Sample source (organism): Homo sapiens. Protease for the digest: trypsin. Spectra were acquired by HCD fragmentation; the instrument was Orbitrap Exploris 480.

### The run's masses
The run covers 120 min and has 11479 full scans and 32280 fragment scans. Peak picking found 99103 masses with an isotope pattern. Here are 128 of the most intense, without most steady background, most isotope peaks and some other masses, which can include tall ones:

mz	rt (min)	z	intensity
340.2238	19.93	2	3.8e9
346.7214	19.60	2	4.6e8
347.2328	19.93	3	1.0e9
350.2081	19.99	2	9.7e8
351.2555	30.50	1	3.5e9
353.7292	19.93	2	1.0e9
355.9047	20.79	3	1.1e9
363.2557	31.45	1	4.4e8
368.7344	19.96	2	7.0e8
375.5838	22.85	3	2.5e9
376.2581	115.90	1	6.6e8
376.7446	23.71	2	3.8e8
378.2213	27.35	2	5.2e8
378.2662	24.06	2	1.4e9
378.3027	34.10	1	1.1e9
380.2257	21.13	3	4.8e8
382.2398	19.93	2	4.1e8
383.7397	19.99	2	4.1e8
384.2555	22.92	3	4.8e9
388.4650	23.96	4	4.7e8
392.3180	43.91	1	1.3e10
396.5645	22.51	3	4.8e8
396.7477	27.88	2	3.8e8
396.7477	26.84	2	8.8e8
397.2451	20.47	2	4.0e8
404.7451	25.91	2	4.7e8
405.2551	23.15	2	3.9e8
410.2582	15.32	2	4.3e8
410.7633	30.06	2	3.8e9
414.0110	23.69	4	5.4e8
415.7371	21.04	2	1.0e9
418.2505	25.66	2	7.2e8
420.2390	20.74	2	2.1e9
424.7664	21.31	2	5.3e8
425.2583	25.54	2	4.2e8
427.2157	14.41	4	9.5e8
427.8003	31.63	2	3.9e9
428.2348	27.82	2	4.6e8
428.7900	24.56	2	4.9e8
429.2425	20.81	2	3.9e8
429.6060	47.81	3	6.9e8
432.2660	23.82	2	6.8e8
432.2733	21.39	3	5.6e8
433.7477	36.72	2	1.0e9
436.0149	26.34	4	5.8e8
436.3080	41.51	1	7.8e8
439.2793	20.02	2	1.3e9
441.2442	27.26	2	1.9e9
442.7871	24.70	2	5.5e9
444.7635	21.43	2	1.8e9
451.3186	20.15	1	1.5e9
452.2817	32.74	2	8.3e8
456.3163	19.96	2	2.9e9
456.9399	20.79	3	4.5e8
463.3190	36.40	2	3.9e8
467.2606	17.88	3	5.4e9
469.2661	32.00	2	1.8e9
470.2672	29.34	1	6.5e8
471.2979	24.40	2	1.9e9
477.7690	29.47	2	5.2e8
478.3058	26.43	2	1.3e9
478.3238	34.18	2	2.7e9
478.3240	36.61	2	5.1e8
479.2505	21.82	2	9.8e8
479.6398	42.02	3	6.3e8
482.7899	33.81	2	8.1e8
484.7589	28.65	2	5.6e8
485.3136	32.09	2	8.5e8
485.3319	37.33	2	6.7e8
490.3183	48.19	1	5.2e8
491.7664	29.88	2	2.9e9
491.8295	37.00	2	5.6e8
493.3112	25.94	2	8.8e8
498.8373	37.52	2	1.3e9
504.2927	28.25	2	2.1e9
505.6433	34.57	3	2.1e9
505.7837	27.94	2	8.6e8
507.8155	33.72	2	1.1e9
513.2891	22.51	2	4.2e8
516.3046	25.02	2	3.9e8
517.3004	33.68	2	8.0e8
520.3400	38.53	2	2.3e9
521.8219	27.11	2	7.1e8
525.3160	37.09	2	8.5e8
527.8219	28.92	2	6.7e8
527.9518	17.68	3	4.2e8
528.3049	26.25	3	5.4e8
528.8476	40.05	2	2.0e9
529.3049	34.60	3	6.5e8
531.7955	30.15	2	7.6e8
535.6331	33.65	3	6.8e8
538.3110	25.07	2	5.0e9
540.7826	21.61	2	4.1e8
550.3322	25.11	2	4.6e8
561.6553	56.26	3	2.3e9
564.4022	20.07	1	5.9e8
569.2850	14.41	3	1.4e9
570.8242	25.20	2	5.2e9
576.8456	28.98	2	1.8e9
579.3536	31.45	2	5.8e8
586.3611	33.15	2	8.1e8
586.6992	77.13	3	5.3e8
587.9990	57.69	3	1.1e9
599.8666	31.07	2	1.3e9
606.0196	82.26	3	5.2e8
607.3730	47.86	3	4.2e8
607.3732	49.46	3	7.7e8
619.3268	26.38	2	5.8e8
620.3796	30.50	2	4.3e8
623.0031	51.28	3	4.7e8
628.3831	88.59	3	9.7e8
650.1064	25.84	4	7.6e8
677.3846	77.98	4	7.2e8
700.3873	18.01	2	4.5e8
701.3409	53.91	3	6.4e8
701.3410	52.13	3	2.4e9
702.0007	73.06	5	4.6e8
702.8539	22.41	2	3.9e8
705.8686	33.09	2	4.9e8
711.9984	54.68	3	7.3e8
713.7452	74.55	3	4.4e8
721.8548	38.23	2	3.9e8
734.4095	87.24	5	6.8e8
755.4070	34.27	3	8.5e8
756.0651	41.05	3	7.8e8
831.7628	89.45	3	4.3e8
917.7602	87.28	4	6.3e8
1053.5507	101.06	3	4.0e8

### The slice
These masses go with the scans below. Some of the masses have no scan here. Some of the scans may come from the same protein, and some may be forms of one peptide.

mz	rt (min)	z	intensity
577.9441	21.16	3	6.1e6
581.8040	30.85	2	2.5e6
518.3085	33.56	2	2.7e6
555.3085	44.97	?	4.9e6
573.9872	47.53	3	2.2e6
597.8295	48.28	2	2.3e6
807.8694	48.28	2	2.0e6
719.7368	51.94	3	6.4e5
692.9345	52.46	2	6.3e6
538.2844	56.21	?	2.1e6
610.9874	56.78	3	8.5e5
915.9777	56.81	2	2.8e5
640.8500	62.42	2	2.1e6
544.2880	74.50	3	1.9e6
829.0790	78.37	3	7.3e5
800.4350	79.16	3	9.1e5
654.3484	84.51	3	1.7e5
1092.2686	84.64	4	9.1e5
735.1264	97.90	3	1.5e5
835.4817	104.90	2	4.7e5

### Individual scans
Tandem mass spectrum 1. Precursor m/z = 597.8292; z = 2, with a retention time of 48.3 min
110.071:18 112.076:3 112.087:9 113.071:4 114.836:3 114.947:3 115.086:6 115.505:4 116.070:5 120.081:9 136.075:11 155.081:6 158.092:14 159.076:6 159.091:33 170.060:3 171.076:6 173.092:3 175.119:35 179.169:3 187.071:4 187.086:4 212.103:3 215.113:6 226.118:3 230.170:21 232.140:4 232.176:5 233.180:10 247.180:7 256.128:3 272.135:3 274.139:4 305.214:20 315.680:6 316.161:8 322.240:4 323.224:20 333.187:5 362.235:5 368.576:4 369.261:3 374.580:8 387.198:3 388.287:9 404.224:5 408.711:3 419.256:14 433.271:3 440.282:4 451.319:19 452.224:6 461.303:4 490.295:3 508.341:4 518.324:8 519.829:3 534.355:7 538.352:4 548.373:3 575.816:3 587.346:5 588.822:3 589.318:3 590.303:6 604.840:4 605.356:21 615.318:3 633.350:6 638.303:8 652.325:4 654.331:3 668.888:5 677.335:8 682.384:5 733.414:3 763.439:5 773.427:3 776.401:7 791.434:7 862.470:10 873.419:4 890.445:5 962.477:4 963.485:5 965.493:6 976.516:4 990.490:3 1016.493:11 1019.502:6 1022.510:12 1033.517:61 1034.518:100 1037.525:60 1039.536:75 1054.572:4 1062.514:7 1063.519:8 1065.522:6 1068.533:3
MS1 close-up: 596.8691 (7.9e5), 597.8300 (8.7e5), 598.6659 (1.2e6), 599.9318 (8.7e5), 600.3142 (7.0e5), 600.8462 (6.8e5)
Peptide candidates:
1) (tmtpro)-NVSWATGR, 0.99
Interpreted peaks:
ion	m/z
imm R-NH3	112.087
y1-NH3	158.092
imm W	159.091
y1	175.119
y2-NH3	215.113
y2	232.140
cleaved tag	305.214
y3-NH3	316.161
y3	333.187
y4-NH3	387.198
y4	404.224
b1	419.256
b2	518.324
b3-H2O	587.346
parent-H2O++	588.822
parent-NH3++	589.318
y5	590.303
b3	605.356
y6	677.335
a4	763.439
b4-H2O	773.427
y7	776.401
b4	791.434
b5	862.470

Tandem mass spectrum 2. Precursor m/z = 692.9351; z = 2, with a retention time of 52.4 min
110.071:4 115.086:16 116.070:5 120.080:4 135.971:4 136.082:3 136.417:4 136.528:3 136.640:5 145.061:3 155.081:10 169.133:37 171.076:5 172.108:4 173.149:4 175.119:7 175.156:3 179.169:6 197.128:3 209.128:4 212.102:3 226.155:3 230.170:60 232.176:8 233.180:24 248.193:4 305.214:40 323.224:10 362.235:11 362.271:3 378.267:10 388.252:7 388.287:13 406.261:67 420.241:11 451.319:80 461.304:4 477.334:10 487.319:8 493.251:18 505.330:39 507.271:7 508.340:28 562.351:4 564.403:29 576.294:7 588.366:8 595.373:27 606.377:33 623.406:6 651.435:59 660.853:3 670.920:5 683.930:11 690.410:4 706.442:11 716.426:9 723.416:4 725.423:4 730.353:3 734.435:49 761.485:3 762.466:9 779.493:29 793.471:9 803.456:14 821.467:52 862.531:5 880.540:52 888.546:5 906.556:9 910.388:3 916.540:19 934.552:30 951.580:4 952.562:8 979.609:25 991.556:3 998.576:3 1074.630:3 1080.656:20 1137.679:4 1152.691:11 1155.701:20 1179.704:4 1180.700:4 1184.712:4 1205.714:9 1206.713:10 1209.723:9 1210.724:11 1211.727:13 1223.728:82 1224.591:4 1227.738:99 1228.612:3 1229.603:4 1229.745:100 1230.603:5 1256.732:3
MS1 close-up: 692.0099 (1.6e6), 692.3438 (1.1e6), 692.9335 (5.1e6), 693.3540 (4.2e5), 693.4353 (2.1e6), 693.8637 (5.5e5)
Peptide candidates:
1) (tmtpro)-TVTQSLK(tmtpro), 0.99
Interpreted peaks:
ion	m/z
cleaved tag	305.214
a1	378.267
b1	406.261
y1	451.319
a2	477.334
b2-H2O	487.319
b2	505.330
y2	564.403
b3-H2O	588.366
b3	606.377
y3	651.435
parent-H2O++	683.930
a4	706.442
b4-H2O	716.426
b4	734.435
y4-H2O	761.485
y4-NH3	762.466
y4	779.493
a5	793.471
b5-H2O	803.456
b5	821.467
y5-H2O	862.531
y5	880.540
a6	906.556
b6-H2O	916.540
b6	934.552
y6	979.609

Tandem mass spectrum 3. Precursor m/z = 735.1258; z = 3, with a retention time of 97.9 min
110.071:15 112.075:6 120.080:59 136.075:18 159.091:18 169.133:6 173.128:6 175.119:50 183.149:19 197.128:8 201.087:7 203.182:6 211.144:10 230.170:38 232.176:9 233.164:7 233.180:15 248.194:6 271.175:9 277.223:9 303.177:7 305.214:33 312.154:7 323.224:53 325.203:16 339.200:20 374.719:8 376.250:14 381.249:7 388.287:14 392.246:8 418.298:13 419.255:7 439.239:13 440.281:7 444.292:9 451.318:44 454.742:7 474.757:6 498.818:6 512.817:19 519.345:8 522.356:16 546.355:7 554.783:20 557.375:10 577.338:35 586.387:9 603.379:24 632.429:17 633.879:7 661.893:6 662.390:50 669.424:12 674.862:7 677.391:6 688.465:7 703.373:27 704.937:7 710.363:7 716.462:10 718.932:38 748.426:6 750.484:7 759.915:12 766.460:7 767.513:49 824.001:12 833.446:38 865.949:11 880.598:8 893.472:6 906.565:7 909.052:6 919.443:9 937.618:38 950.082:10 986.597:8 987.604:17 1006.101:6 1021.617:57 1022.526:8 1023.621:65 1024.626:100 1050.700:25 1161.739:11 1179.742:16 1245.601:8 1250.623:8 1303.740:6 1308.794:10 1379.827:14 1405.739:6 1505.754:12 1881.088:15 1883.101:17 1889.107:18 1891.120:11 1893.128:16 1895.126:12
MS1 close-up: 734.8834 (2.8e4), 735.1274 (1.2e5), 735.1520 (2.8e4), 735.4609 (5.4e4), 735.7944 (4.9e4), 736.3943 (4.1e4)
Peptide candidates:
1) (tmtpro)-SK(tmtpro)AEELGLPILGVLR, 0.99
Interpreted peaks:
ion	m/z
y1	175.119
y2-NH3	271.175
cleaved tag	305.214
internal LGLP	381.249
b1	392.246
y4	444.292
b4++	512.817
y5	557.375
b5++	577.338
b6++	633.879
b7++	662.390
b8++	718.932
y7-NH3	750.484
y7	767.513
b10++	824.001
y8	880.598
y14++	906.565
b12++	909.052
y9	937.618
b13-NH3++	950.082
b4	1024.626
y10	1050.700
y11-H2O	1161.739
y11	1179.742
y12	1308.794
y13	1379.827

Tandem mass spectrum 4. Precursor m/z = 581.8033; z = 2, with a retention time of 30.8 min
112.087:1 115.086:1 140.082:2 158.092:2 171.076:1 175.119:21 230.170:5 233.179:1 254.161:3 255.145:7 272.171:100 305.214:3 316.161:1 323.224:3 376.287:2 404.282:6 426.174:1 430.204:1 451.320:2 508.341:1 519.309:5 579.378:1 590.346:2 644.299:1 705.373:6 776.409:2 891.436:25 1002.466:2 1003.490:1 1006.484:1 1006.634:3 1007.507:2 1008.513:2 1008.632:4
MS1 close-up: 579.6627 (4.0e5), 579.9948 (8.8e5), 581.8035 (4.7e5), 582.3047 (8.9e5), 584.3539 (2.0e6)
Peptide candidates:
1) (tmtpro)-VDADADPR, 0.99
Interpreted peaks:
ion	m/z
imm R-NH3	112.087
y1-NH3	158.092
y1	175.119
y2-H2O	254.161
y2-NH3	255.145
y2	272.171
cleaved tag	305.214
a1	376.287
b1	404.282
b2	519.309
b3	590.346
y6	644.299
b4	705.373
b5	776.409
b6	891.436

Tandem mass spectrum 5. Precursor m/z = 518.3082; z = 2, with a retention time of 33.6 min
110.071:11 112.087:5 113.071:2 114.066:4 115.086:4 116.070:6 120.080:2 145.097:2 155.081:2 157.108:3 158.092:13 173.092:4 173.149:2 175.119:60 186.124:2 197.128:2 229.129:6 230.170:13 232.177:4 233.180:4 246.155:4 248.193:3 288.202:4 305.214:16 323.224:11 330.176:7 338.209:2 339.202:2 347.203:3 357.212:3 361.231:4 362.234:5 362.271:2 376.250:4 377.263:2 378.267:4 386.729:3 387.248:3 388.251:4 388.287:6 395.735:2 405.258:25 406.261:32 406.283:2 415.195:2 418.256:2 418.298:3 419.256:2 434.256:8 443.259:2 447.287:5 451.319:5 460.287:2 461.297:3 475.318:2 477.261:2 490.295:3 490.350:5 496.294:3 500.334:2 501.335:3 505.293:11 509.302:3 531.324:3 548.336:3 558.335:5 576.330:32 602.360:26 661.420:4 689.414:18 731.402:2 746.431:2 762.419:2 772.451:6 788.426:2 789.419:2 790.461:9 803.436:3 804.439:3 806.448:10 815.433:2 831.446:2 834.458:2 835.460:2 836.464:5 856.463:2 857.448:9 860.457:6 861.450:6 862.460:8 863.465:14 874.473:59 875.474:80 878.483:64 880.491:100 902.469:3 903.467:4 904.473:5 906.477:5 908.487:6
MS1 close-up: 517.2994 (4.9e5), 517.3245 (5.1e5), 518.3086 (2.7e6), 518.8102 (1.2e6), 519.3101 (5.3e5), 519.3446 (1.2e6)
Peptide candidates:
1) (tmtpro)-EAALTAR, 0.85
Interpreted peaks:
ion	m/z
imm R-NH3	112.087
y1-H2O	157.108
y1-NH3	158.092
y1	175.119
y2-NH3	229.129
y2	246.155
cleaved tag	305.214
y3-NH3	330.176
y3	347.203
internal AALT	357.212
a1	406.261
b1	434.256
y4-NH3	443.259
y4	460.287
b2	505.293
parent-H2O++	509.302
y5	531.324
a3	548.336
b3	576.330
y6	602.360
a4	661.420
b4	689.414
b5-H2O	772.451
b5	790.461

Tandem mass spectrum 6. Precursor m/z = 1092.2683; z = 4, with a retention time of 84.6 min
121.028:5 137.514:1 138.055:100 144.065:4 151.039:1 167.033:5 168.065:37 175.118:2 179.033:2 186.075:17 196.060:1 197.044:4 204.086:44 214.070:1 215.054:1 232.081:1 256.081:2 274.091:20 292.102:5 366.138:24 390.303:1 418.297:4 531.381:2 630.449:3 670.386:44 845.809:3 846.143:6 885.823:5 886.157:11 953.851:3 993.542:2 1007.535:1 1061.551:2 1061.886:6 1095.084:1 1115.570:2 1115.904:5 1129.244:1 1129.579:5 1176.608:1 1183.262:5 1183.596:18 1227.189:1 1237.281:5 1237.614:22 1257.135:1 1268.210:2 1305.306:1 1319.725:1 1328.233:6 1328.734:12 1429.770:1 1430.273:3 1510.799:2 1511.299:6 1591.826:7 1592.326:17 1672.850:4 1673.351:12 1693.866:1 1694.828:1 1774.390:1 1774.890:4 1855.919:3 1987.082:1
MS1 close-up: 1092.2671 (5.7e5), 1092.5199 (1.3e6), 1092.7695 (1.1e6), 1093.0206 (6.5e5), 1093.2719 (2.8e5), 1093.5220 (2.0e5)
Peptide candidates:
1) (tmtpro)-IIVPLNNREN(HexNAc4Hex5NeuAc1)ISDPTSPLR, 0.90
Interpreted peaks:
ion	m/z
oxonium HexNAc fragment	138.055
oxonium HexNAc fragment	144.065
oxonium HexNAc-2H2O	168.065
y1	175.118
oxonium HexNAc-H2O	186.075
oxonium HexNAc	204.086
oxonium NeuAc-H2O	274.091
oxonium NeuAc	292.102
oxonium HexHexNAc	366.138
a1	390.303
b1	418.297
b2	531.381
b3	630.449
y6	670.386
Y1+++	885.823
Y1+++ isotope	886.157
Y3+++	1007.535
Y4+++	1061.551
Y4+++ isotope	1061.886
Y5+++	1115.570
Y5+++ isotope	1115.904
Y1++	1328.233
Y1++ isotope	1328.734
Y2++	1429.770
Y2++ isotope	1430.273
Y3++	1510.799
Y3++ isotope	1511.299
Y4++	1591.826
Y4++ isotope	1592.326
Y5++	1672.850
Y5++ isotope	1673.351

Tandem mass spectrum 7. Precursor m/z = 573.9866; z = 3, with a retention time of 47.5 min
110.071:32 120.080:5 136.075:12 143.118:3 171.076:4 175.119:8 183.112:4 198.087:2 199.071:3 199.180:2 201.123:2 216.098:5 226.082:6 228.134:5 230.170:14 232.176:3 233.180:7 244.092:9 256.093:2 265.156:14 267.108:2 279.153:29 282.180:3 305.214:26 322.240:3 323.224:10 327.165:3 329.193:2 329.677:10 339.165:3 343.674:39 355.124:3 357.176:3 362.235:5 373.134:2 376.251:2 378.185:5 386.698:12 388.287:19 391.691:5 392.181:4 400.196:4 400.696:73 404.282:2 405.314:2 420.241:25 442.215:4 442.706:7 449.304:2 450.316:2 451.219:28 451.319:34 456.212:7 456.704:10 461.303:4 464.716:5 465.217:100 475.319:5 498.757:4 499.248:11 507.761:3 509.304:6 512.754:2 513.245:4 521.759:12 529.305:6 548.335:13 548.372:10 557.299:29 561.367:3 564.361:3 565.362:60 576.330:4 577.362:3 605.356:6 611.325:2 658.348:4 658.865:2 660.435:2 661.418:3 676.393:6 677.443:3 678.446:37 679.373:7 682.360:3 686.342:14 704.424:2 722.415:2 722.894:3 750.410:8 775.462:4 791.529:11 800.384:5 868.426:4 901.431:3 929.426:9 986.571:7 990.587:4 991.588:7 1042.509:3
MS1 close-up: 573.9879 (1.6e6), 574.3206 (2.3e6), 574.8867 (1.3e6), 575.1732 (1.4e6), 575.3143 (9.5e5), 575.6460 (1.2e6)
Peptide candidates:
1) (tmtpro)-DHENELLNK(tmtpro), 0.99
Interpreted peaks:
ion	m/z
imm H	110.071
internal EN-CO	216.098
internal EN-H2O	226.082
internal LN	228.134
internal EN	244.092
internal HE	267.108
b2++	279.153
cleaved tag	305.214
internal NEL-H2O	339.165
b3++	343.674
internal ENE-H2O	355.124
internal NEL	357.176
internal ENE	373.134
b4-H2O++	391.691
b4-NH3++	392.181
b4++	400.696
b1	420.241
y1	451.319
b5-H2O++	456.212
b5-NH3++	456.704
b5++	465.217
b6-H2O++	512.754
b6-NH3++	513.245
b6++	521.759
a2	529.305
y2-NH3	548.335
b2	557.299
y2	565.362
a3	658.348
y3-H2O	660.435
y3-NH3	661.418
y3	678.446
b3	686.342
y4	791.529
b4	800.384
a5	901.431
b5	929.426
b6	1042.509

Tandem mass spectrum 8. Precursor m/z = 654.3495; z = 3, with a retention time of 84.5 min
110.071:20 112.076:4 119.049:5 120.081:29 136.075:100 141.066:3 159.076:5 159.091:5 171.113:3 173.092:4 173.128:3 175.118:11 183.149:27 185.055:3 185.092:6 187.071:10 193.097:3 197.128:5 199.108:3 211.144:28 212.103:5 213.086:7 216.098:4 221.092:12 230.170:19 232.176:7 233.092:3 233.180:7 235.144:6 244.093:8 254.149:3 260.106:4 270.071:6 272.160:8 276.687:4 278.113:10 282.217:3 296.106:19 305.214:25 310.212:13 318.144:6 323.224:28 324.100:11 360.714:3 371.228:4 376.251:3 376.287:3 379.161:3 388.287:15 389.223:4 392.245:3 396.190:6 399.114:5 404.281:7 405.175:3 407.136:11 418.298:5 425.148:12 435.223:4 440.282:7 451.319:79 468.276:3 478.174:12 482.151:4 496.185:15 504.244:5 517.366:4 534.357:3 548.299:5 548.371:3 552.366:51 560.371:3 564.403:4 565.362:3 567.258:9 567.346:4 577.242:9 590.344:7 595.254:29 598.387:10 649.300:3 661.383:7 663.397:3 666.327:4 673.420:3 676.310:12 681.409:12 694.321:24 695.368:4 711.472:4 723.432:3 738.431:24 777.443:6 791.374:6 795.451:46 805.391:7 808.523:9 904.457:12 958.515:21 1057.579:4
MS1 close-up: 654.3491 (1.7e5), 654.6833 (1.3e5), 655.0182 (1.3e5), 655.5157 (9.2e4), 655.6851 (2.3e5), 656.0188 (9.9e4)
Peptide candidates:
1) C(cam)YTAVVPLVYGGETK(tmtpro), 0.99
Interpreted peaks:
ion	m/z
imm Y	136.075
internal GE-CO	159.076
internal AV	171.113
internal TA	173.092
internal PL-CO	183.149
internal GE	187.071
internal YG-CO	193.097
internal VP	197.128
internal PL	211.144
internal YG	221.092
internal GGE	244.093
internal TAV-H2O	254.149
internal TAV	272.160
y2++	276.687
internal YGG	278.113
a2	296.106
cleaved tag	305.214
internal VPL	310.212
b2	324.100
y4-H2O++	360.714
internal TAVV	371.228
y5-H2O++	389.223
b3-H2O	407.136
b3	425.148
internal YTAV	435.223
y1	451.319
b4-H2O	478.174
b4	496.185
y2-H2O	534.357
y2	552.366
a5	567.258
b5-H2O	577.242
b5	595.254
y3-H2O	663.397
a6	666.327
b6-H2O	676.310
y3	681.409
b6	694.321
y4	738.431
y5-H2O	777.443
b7	791.374
y5	795.451
b8	904.457
y6	958.515
y7	1057.579

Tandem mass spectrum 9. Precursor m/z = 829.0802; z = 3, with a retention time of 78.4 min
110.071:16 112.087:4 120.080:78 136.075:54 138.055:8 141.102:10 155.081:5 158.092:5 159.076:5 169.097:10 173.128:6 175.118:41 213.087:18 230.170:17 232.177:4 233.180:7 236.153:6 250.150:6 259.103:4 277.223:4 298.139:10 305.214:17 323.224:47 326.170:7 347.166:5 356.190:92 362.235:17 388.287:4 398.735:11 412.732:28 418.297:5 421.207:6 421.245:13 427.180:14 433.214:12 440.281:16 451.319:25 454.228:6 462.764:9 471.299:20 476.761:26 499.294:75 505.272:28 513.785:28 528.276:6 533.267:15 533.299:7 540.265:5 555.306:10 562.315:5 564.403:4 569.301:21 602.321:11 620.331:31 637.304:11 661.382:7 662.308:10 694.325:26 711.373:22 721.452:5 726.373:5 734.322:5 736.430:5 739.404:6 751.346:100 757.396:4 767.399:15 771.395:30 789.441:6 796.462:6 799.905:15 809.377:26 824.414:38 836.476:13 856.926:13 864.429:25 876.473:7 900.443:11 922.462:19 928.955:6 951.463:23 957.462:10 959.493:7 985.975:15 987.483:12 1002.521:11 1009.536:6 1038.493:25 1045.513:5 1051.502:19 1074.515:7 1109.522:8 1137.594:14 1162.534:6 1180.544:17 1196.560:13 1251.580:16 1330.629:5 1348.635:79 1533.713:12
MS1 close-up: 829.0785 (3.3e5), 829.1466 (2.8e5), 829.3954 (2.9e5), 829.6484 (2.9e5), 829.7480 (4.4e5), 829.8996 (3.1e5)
Peptide candidates:
1) (tmtpro)-GHPDLQGQPAEEIFESVGDR, 0.99
Interpreted peaks:
ion	m/z
imm H	110.071
imm R-NH3	112.087
imm F	120.080
internal PA-CO	141.102
y1-NH3	158.092
internal PA	169.097
y1	175.118
internal PD	213.087
b2++	250.150
internal PAE	298.139
cleaved tag	305.214
internal PDL	326.170
y3	347.166
b4++	356.190
b1	362.235
b5++	412.732
internal PAEE	427.180
internal PDLQ	454.228
a2	471.299
b6++	476.761
b2	499.294
b7++	505.272
y5	533.267
internal PAEEI	540.265
b8++	569.301
y6	662.308
b4	711.373
y7	809.377
y8	922.462
b7	1009.536
y9	1051.502
b8	1137.594
y10-H2O	1162.534
y10	1180.544
y11	1251.580
y12-H2O	1330.629
y12	1348.635
y14	1533.713

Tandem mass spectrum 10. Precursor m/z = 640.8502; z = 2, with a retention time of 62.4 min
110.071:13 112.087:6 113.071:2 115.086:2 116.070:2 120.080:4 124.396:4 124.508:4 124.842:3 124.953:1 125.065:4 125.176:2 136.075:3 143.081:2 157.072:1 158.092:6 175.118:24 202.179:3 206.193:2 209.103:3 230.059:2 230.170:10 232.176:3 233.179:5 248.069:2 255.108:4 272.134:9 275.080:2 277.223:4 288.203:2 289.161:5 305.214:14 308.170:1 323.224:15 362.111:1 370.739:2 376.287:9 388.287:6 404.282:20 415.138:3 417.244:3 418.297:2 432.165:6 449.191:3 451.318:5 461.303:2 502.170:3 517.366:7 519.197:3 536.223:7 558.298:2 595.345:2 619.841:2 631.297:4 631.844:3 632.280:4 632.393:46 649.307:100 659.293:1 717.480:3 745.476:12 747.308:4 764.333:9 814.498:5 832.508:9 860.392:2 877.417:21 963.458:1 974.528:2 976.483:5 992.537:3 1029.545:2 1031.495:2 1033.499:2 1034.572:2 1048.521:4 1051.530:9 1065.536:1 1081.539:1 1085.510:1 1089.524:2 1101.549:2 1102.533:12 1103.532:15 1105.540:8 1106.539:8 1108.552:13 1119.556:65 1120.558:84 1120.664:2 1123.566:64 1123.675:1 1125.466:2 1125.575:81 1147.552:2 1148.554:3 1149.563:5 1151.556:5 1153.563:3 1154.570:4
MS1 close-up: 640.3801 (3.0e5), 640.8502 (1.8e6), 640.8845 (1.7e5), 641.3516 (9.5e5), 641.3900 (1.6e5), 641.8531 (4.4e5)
Peptide candidates:
1) (tmtpro)-VLDLSC(cam)NR, 0.99
Interpreted peaks:
ion	m/z
imm R-NH3	112.087
y1-NH3	158.092
y1	175.118
y2-NH3	272.134
y2	289.161
cleaved tag	305.214
internal SC(cam)N	362.111
a1	376.287
b1	404.282
y3-NH3	432.165
y3	449.191
b2	517.366
y4-NH3	519.197
y4	536.223
y5-H2O	631.297
parent-H2O++	631.844
y5-NH3	632.280
b3	632.393
y5	649.307
a4	717.480
b4	745.476
y6-NH3	747.308
y6	764.333
b5-H2O	814.498
b5	832.508
y7-NH3	860.392
y7	877.417
b6-H2O	974.528
b6	992.537

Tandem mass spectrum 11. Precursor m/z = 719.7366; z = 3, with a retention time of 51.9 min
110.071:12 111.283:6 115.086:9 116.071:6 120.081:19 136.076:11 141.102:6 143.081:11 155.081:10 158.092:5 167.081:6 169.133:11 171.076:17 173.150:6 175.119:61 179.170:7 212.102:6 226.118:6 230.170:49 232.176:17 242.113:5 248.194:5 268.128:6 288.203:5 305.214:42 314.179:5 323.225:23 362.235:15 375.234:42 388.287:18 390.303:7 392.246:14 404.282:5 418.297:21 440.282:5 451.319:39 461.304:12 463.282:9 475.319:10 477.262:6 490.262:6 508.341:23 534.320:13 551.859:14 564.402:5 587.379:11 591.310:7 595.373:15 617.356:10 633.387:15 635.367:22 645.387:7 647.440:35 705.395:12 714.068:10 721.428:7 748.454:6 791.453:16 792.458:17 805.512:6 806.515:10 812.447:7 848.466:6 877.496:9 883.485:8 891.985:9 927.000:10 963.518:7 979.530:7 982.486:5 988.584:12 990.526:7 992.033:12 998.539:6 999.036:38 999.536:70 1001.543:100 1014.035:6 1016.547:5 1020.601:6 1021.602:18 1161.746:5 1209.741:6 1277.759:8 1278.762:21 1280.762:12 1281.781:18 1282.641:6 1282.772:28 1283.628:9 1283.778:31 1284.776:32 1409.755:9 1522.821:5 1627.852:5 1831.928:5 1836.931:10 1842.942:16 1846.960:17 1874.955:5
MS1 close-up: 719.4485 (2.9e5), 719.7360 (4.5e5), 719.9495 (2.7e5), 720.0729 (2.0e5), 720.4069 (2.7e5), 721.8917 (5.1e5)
Peptide candidates:
1) (tmtpro)-SAATLQ(deam)QEK(tmtpro)TDTVR, 0.95
2) (tmtpro)-SAATLQQ(deam)EK(tmtpro)TDTVR, 0.05
The fragments leave the site open.
Interpreted peaks (top candidate):
ion	m/z
y1-NH3	158.092
y1	175.119
cleaved tag	305.214
y3	375.234
b1	392.246
b2	463.282
y4	490.262
b3	534.320
y5	591.310
b4-H2O	617.356
b4	635.367
parent-NH3+++	714.068
b5	748.454
y11++	812.447
b6	877.496
y13++	883.485
b11++	891.985
y9	1409.755
y10	1522.821

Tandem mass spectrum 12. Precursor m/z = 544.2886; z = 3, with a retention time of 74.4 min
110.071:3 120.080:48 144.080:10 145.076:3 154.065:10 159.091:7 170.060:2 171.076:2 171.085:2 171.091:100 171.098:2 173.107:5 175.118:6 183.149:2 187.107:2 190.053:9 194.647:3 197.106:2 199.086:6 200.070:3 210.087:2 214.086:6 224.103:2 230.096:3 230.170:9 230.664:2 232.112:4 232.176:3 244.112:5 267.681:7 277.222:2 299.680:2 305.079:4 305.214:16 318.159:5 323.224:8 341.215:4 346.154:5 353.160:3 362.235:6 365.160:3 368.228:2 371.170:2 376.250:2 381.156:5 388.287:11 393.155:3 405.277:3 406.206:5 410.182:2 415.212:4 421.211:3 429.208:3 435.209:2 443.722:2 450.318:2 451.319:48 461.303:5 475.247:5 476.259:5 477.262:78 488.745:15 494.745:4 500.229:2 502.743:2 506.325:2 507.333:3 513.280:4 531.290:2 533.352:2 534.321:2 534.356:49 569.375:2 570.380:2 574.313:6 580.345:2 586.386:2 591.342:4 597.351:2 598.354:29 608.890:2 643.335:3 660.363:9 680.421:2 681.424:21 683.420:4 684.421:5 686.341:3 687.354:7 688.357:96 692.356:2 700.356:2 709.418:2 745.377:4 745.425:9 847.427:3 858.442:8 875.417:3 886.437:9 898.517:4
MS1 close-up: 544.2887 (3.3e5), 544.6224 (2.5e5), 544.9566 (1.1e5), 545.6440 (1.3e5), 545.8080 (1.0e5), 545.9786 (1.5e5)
Peptide candidates: unidentified

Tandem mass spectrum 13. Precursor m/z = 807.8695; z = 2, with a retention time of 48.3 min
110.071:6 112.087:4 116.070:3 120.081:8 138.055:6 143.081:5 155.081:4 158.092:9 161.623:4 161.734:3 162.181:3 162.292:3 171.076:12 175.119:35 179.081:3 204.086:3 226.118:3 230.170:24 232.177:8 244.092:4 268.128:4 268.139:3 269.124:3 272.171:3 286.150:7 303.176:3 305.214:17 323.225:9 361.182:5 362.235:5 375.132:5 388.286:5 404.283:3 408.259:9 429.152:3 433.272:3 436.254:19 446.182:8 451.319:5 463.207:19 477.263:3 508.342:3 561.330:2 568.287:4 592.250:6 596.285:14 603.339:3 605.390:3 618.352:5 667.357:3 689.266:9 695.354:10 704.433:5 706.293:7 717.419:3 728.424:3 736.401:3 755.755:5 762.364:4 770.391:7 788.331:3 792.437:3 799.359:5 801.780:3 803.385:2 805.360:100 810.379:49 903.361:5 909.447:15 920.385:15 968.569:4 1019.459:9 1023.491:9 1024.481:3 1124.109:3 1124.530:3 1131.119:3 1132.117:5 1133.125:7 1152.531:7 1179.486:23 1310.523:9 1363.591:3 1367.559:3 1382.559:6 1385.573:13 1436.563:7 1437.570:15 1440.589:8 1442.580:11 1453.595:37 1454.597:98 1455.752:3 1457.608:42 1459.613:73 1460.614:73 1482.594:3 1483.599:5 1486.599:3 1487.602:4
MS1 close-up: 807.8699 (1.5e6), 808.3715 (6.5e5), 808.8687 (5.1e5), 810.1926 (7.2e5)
Peptide candidates:
1) (tmtpro)-MC(cam)VDVNEC(cam)QR, 0.99
Interpreted peaks:
ion	m/z
imm R-NH3	112.087
y1-NH3	158.092
y1	175.119
y2-NH3	286.150
y2	303.176
cleaved tag	305.214
internal C(cam)VD	375.132
a1	408.259
b1	436.254
y3-NH3	446.182
y3	463.207
a2	568.287
y4	592.250
b2	596.285
a3	667.357
y5-NH3	689.266
b3	695.354
y5	706.293
y6-NH3	788.331
parent-NH3++	799.359
y6	805.360
b4	810.379
y7-NH3	903.361
b5	909.447
y7	920.385
y8	1019.459
b6	1023.491
b7	1152.531
y9	1179.486

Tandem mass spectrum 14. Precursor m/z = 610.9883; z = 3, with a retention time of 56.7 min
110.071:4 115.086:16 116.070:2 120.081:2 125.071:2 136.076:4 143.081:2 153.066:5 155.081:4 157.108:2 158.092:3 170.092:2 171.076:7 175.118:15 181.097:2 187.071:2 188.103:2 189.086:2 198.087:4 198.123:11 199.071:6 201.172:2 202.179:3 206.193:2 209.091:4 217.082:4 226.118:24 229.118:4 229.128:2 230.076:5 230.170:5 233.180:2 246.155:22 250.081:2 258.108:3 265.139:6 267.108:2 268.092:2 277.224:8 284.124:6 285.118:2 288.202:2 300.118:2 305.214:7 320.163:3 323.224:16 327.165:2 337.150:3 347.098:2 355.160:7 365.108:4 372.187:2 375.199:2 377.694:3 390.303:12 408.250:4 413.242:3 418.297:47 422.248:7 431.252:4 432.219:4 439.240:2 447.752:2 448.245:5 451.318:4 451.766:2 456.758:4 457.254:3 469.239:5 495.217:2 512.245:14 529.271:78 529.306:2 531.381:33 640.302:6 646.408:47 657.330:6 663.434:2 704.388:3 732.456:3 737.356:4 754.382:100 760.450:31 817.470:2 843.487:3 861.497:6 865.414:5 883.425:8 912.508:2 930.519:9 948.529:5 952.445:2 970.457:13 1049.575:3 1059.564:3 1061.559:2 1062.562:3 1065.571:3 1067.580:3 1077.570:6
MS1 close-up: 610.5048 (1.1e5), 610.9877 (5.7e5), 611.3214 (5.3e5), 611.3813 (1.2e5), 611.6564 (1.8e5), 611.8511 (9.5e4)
Peptide candidates:
1) (tmtpro)-ILDNTSEPQPGEAR, 0.99
Interpreted peaks:
ion	m/z
internal PG	155.081
y1-H2O	157.108
y1-NH3	158.092
internal TS-H2O	171.076
y1	175.118
internal GE	187.071
y3++	188.103
internal TS	189.086
internal PQ-CO	198.123
internal SE-H2O	199.071
internal SE	217.082
internal PQ	226.118
internal LD	229.118
y2-NH3	229.128
internal DN	230.076
y2	246.155
internal GEA	258.108
y5++	265.139
internal PGE	284.124
cleaved tag	305.214
y6-H2O++	320.163
internal EPQ-H2O	337.150
internal EPQ	355.160
y3	375.199
y7++	377.694
a1	390.303
b1	418.297
y4	432.219
y5-NH3	512.245
y5	529.271
b2	531.381
y6-NH3	640.302
b3	646.408
y6	657.330
a4	732.456
y7-NH3	737.356
y7	754.382
b4	760.450
b5-H2O	843.487
b5	861.497
y8-H2O	865.414
y8	883.425
b6-H2O	930.519
b6	948.529
y9-H2O	952.445
y9	970.457
a7	1049.575
b7-H2O	1059.564
b7	1077.570

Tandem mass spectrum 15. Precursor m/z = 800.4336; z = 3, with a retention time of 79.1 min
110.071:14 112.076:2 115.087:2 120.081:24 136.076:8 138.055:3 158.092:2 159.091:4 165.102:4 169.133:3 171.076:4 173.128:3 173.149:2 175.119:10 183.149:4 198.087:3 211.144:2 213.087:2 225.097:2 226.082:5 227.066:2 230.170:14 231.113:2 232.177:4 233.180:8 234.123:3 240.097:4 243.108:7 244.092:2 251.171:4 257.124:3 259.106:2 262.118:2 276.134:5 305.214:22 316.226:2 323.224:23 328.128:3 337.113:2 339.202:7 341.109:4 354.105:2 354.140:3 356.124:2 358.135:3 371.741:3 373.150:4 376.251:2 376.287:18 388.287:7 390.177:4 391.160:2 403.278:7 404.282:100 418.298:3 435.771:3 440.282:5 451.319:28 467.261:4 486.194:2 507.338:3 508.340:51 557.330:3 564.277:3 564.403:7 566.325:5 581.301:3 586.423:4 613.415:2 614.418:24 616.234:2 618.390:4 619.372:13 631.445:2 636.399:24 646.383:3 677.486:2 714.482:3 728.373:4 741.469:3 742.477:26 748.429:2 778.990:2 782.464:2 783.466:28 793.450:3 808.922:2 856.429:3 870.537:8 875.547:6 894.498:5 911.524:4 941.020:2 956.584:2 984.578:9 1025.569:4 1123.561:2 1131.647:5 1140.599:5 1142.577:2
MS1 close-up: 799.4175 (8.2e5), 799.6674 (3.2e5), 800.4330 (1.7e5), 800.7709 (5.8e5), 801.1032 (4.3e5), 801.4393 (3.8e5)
Peptide candidates:
1) (tmtpro)-VPLQQNFQDNQFQGK(tmtpro), 0.99
Interpreted peaks:
ion	m/z
imm F	120.081
internal PL-CO	183.149
internal PL	211.144
internal NF-CO	234.123
internal QN	243.108
internal QD	244.092
internal QQ	257.124
internal NF	262.118
internal FQ	276.134
cleaved tag	305.214
internal PLQ	339.202
internal QDN	358.135
a1	376.287
internal QNF	390.177
internal FQD	391.160
b1	404.282
y1	451.319
internal PLQQ	467.261
internal QDNQ	486.194
y2	508.340
internal PLQQN	581.301
a3	586.423
b3	614.418
y3-H2O	618.390
y3-NH3	619.372
y3	636.399
a4	714.482
internal PLQQNF	728.373
b4	742.477
y4	783.466
b5	870.537
y5-NH3	894.498
y5	911.524
a6	956.584
b6	984.578
y6	1025.569
y7-NH3	1123.561
b7	1131.647
y7	1140.599

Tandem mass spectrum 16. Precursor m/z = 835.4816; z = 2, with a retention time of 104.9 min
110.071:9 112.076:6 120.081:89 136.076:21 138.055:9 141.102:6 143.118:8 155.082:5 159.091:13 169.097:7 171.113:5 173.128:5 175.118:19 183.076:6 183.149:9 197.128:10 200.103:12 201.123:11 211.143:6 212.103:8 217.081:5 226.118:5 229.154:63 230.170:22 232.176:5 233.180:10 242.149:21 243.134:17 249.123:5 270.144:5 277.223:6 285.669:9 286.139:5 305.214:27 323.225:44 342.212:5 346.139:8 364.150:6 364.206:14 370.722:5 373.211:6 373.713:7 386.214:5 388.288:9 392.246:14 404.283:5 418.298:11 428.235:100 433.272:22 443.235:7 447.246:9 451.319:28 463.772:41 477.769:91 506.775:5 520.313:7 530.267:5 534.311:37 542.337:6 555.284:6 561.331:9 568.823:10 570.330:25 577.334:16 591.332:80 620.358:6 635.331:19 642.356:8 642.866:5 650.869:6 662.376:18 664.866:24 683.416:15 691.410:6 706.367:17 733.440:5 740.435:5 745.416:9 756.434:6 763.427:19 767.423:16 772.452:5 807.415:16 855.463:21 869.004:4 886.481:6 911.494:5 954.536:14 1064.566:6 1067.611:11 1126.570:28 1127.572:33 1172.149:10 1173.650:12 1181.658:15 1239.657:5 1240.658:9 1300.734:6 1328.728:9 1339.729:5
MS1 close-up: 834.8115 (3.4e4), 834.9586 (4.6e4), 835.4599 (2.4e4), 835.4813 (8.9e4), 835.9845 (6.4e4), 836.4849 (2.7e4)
Peptide candidates:
1) (tmtpro)-QHLGDVLNFLPL, 0.99
Interpreted peaks:
ion	m/z
imm H	110.071
imm F	120.081
y2-H2O	211.143
y2	229.154
internal LGD	286.139
cleaved tag	305.214
b1	433.272
b6++	477.769
b7++	534.311
a2	542.337
b2	570.330
b8++	591.332
b9++	664.866
b3	683.416
b4	740.435
b5	855.463
b6	954.536
b7	1067.611
b8	1181.658
a9	1300.734
b9	1328.728

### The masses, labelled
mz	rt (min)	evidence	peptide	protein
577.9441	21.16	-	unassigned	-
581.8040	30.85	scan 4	(tmtpro)-VDADADPR	CD14
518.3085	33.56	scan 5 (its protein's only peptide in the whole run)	(tmtpro)-EAALTAR	CD93 (rests on one peptide)
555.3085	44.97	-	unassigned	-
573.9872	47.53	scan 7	(tmtpro)-DHENELLNK(tmtpro)	C2
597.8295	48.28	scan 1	(tmtpro)-NVSWATGR	CD14
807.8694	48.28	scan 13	(tmtpro)-MC(cam)VDVNEC(cam)QR	FBLN1
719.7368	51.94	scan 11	(tmtpro)-SAATLQ(deam)QEK(tmtpro)TDTVR (site uncertain)	FBLN1
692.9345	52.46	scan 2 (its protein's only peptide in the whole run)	(tmtpro)-TVTQSLK(tmtpro)	TNFRSF11B (rests on one peptide)
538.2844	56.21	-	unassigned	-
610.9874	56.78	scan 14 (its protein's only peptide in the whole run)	(tmtpro)-ILDNTSEPQPGEAR	CPT1A (rests on one peptide)
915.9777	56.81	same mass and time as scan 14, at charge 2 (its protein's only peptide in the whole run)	(tmtpro)-ILDNTSEPQPGEAR	CPT1A (rests on one peptide)
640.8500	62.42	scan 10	(tmtpro)-VLDLSC(cam)NR	CD14
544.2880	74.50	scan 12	unassigned	-
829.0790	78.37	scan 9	(tmtpro)-GHPDLQGQPAEEIFESVGDR	LMAN1
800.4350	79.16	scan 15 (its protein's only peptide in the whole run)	(tmtpro)-VPLQQNFQDNQFQGK(tmtpro)	LCN2 (rests on one peptide)
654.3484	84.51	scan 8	C(cam)YTAVVPLVYGGETK(tmtpro)	JCHAIN
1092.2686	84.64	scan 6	(tmtpro)-IIVPLNNREN(HexNAc4Hex5NeuAc1)ISDPTSPLR	JCHAIN
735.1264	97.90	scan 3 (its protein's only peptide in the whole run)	(tmtpro)-SK(tmtpro)AEELGLPILGVLR	ACAA1 (rests on one peptide)
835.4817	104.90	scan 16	(tmtpro)-QHLGDVLNFLPL	C2

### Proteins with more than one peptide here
- Scans 1, 4 and 10: 3 peptides of Monocyte differentiation antigen CD14 (CD14, P08571). These scans cover residues 73-80, 151-158 and 301-308 of its 375 residues.
- Scans 6 and 8: 2 peptides of Immunoglobulin J chain (JCHAIN, P01591). These scans cover residues 62-80 and 131-145 of its 159 residues.
- Scans 7 and 16: 2 peptides of Complement C2 (C2, P06681). These scans cover residues 602-610 and 741-752 of its 752 residues.
- Scans 11 and 13: 2 peptides of Fibulin-1 (FBLN1, P23142). These scans cover residues 396-405 and 563-576 of its 703 residues.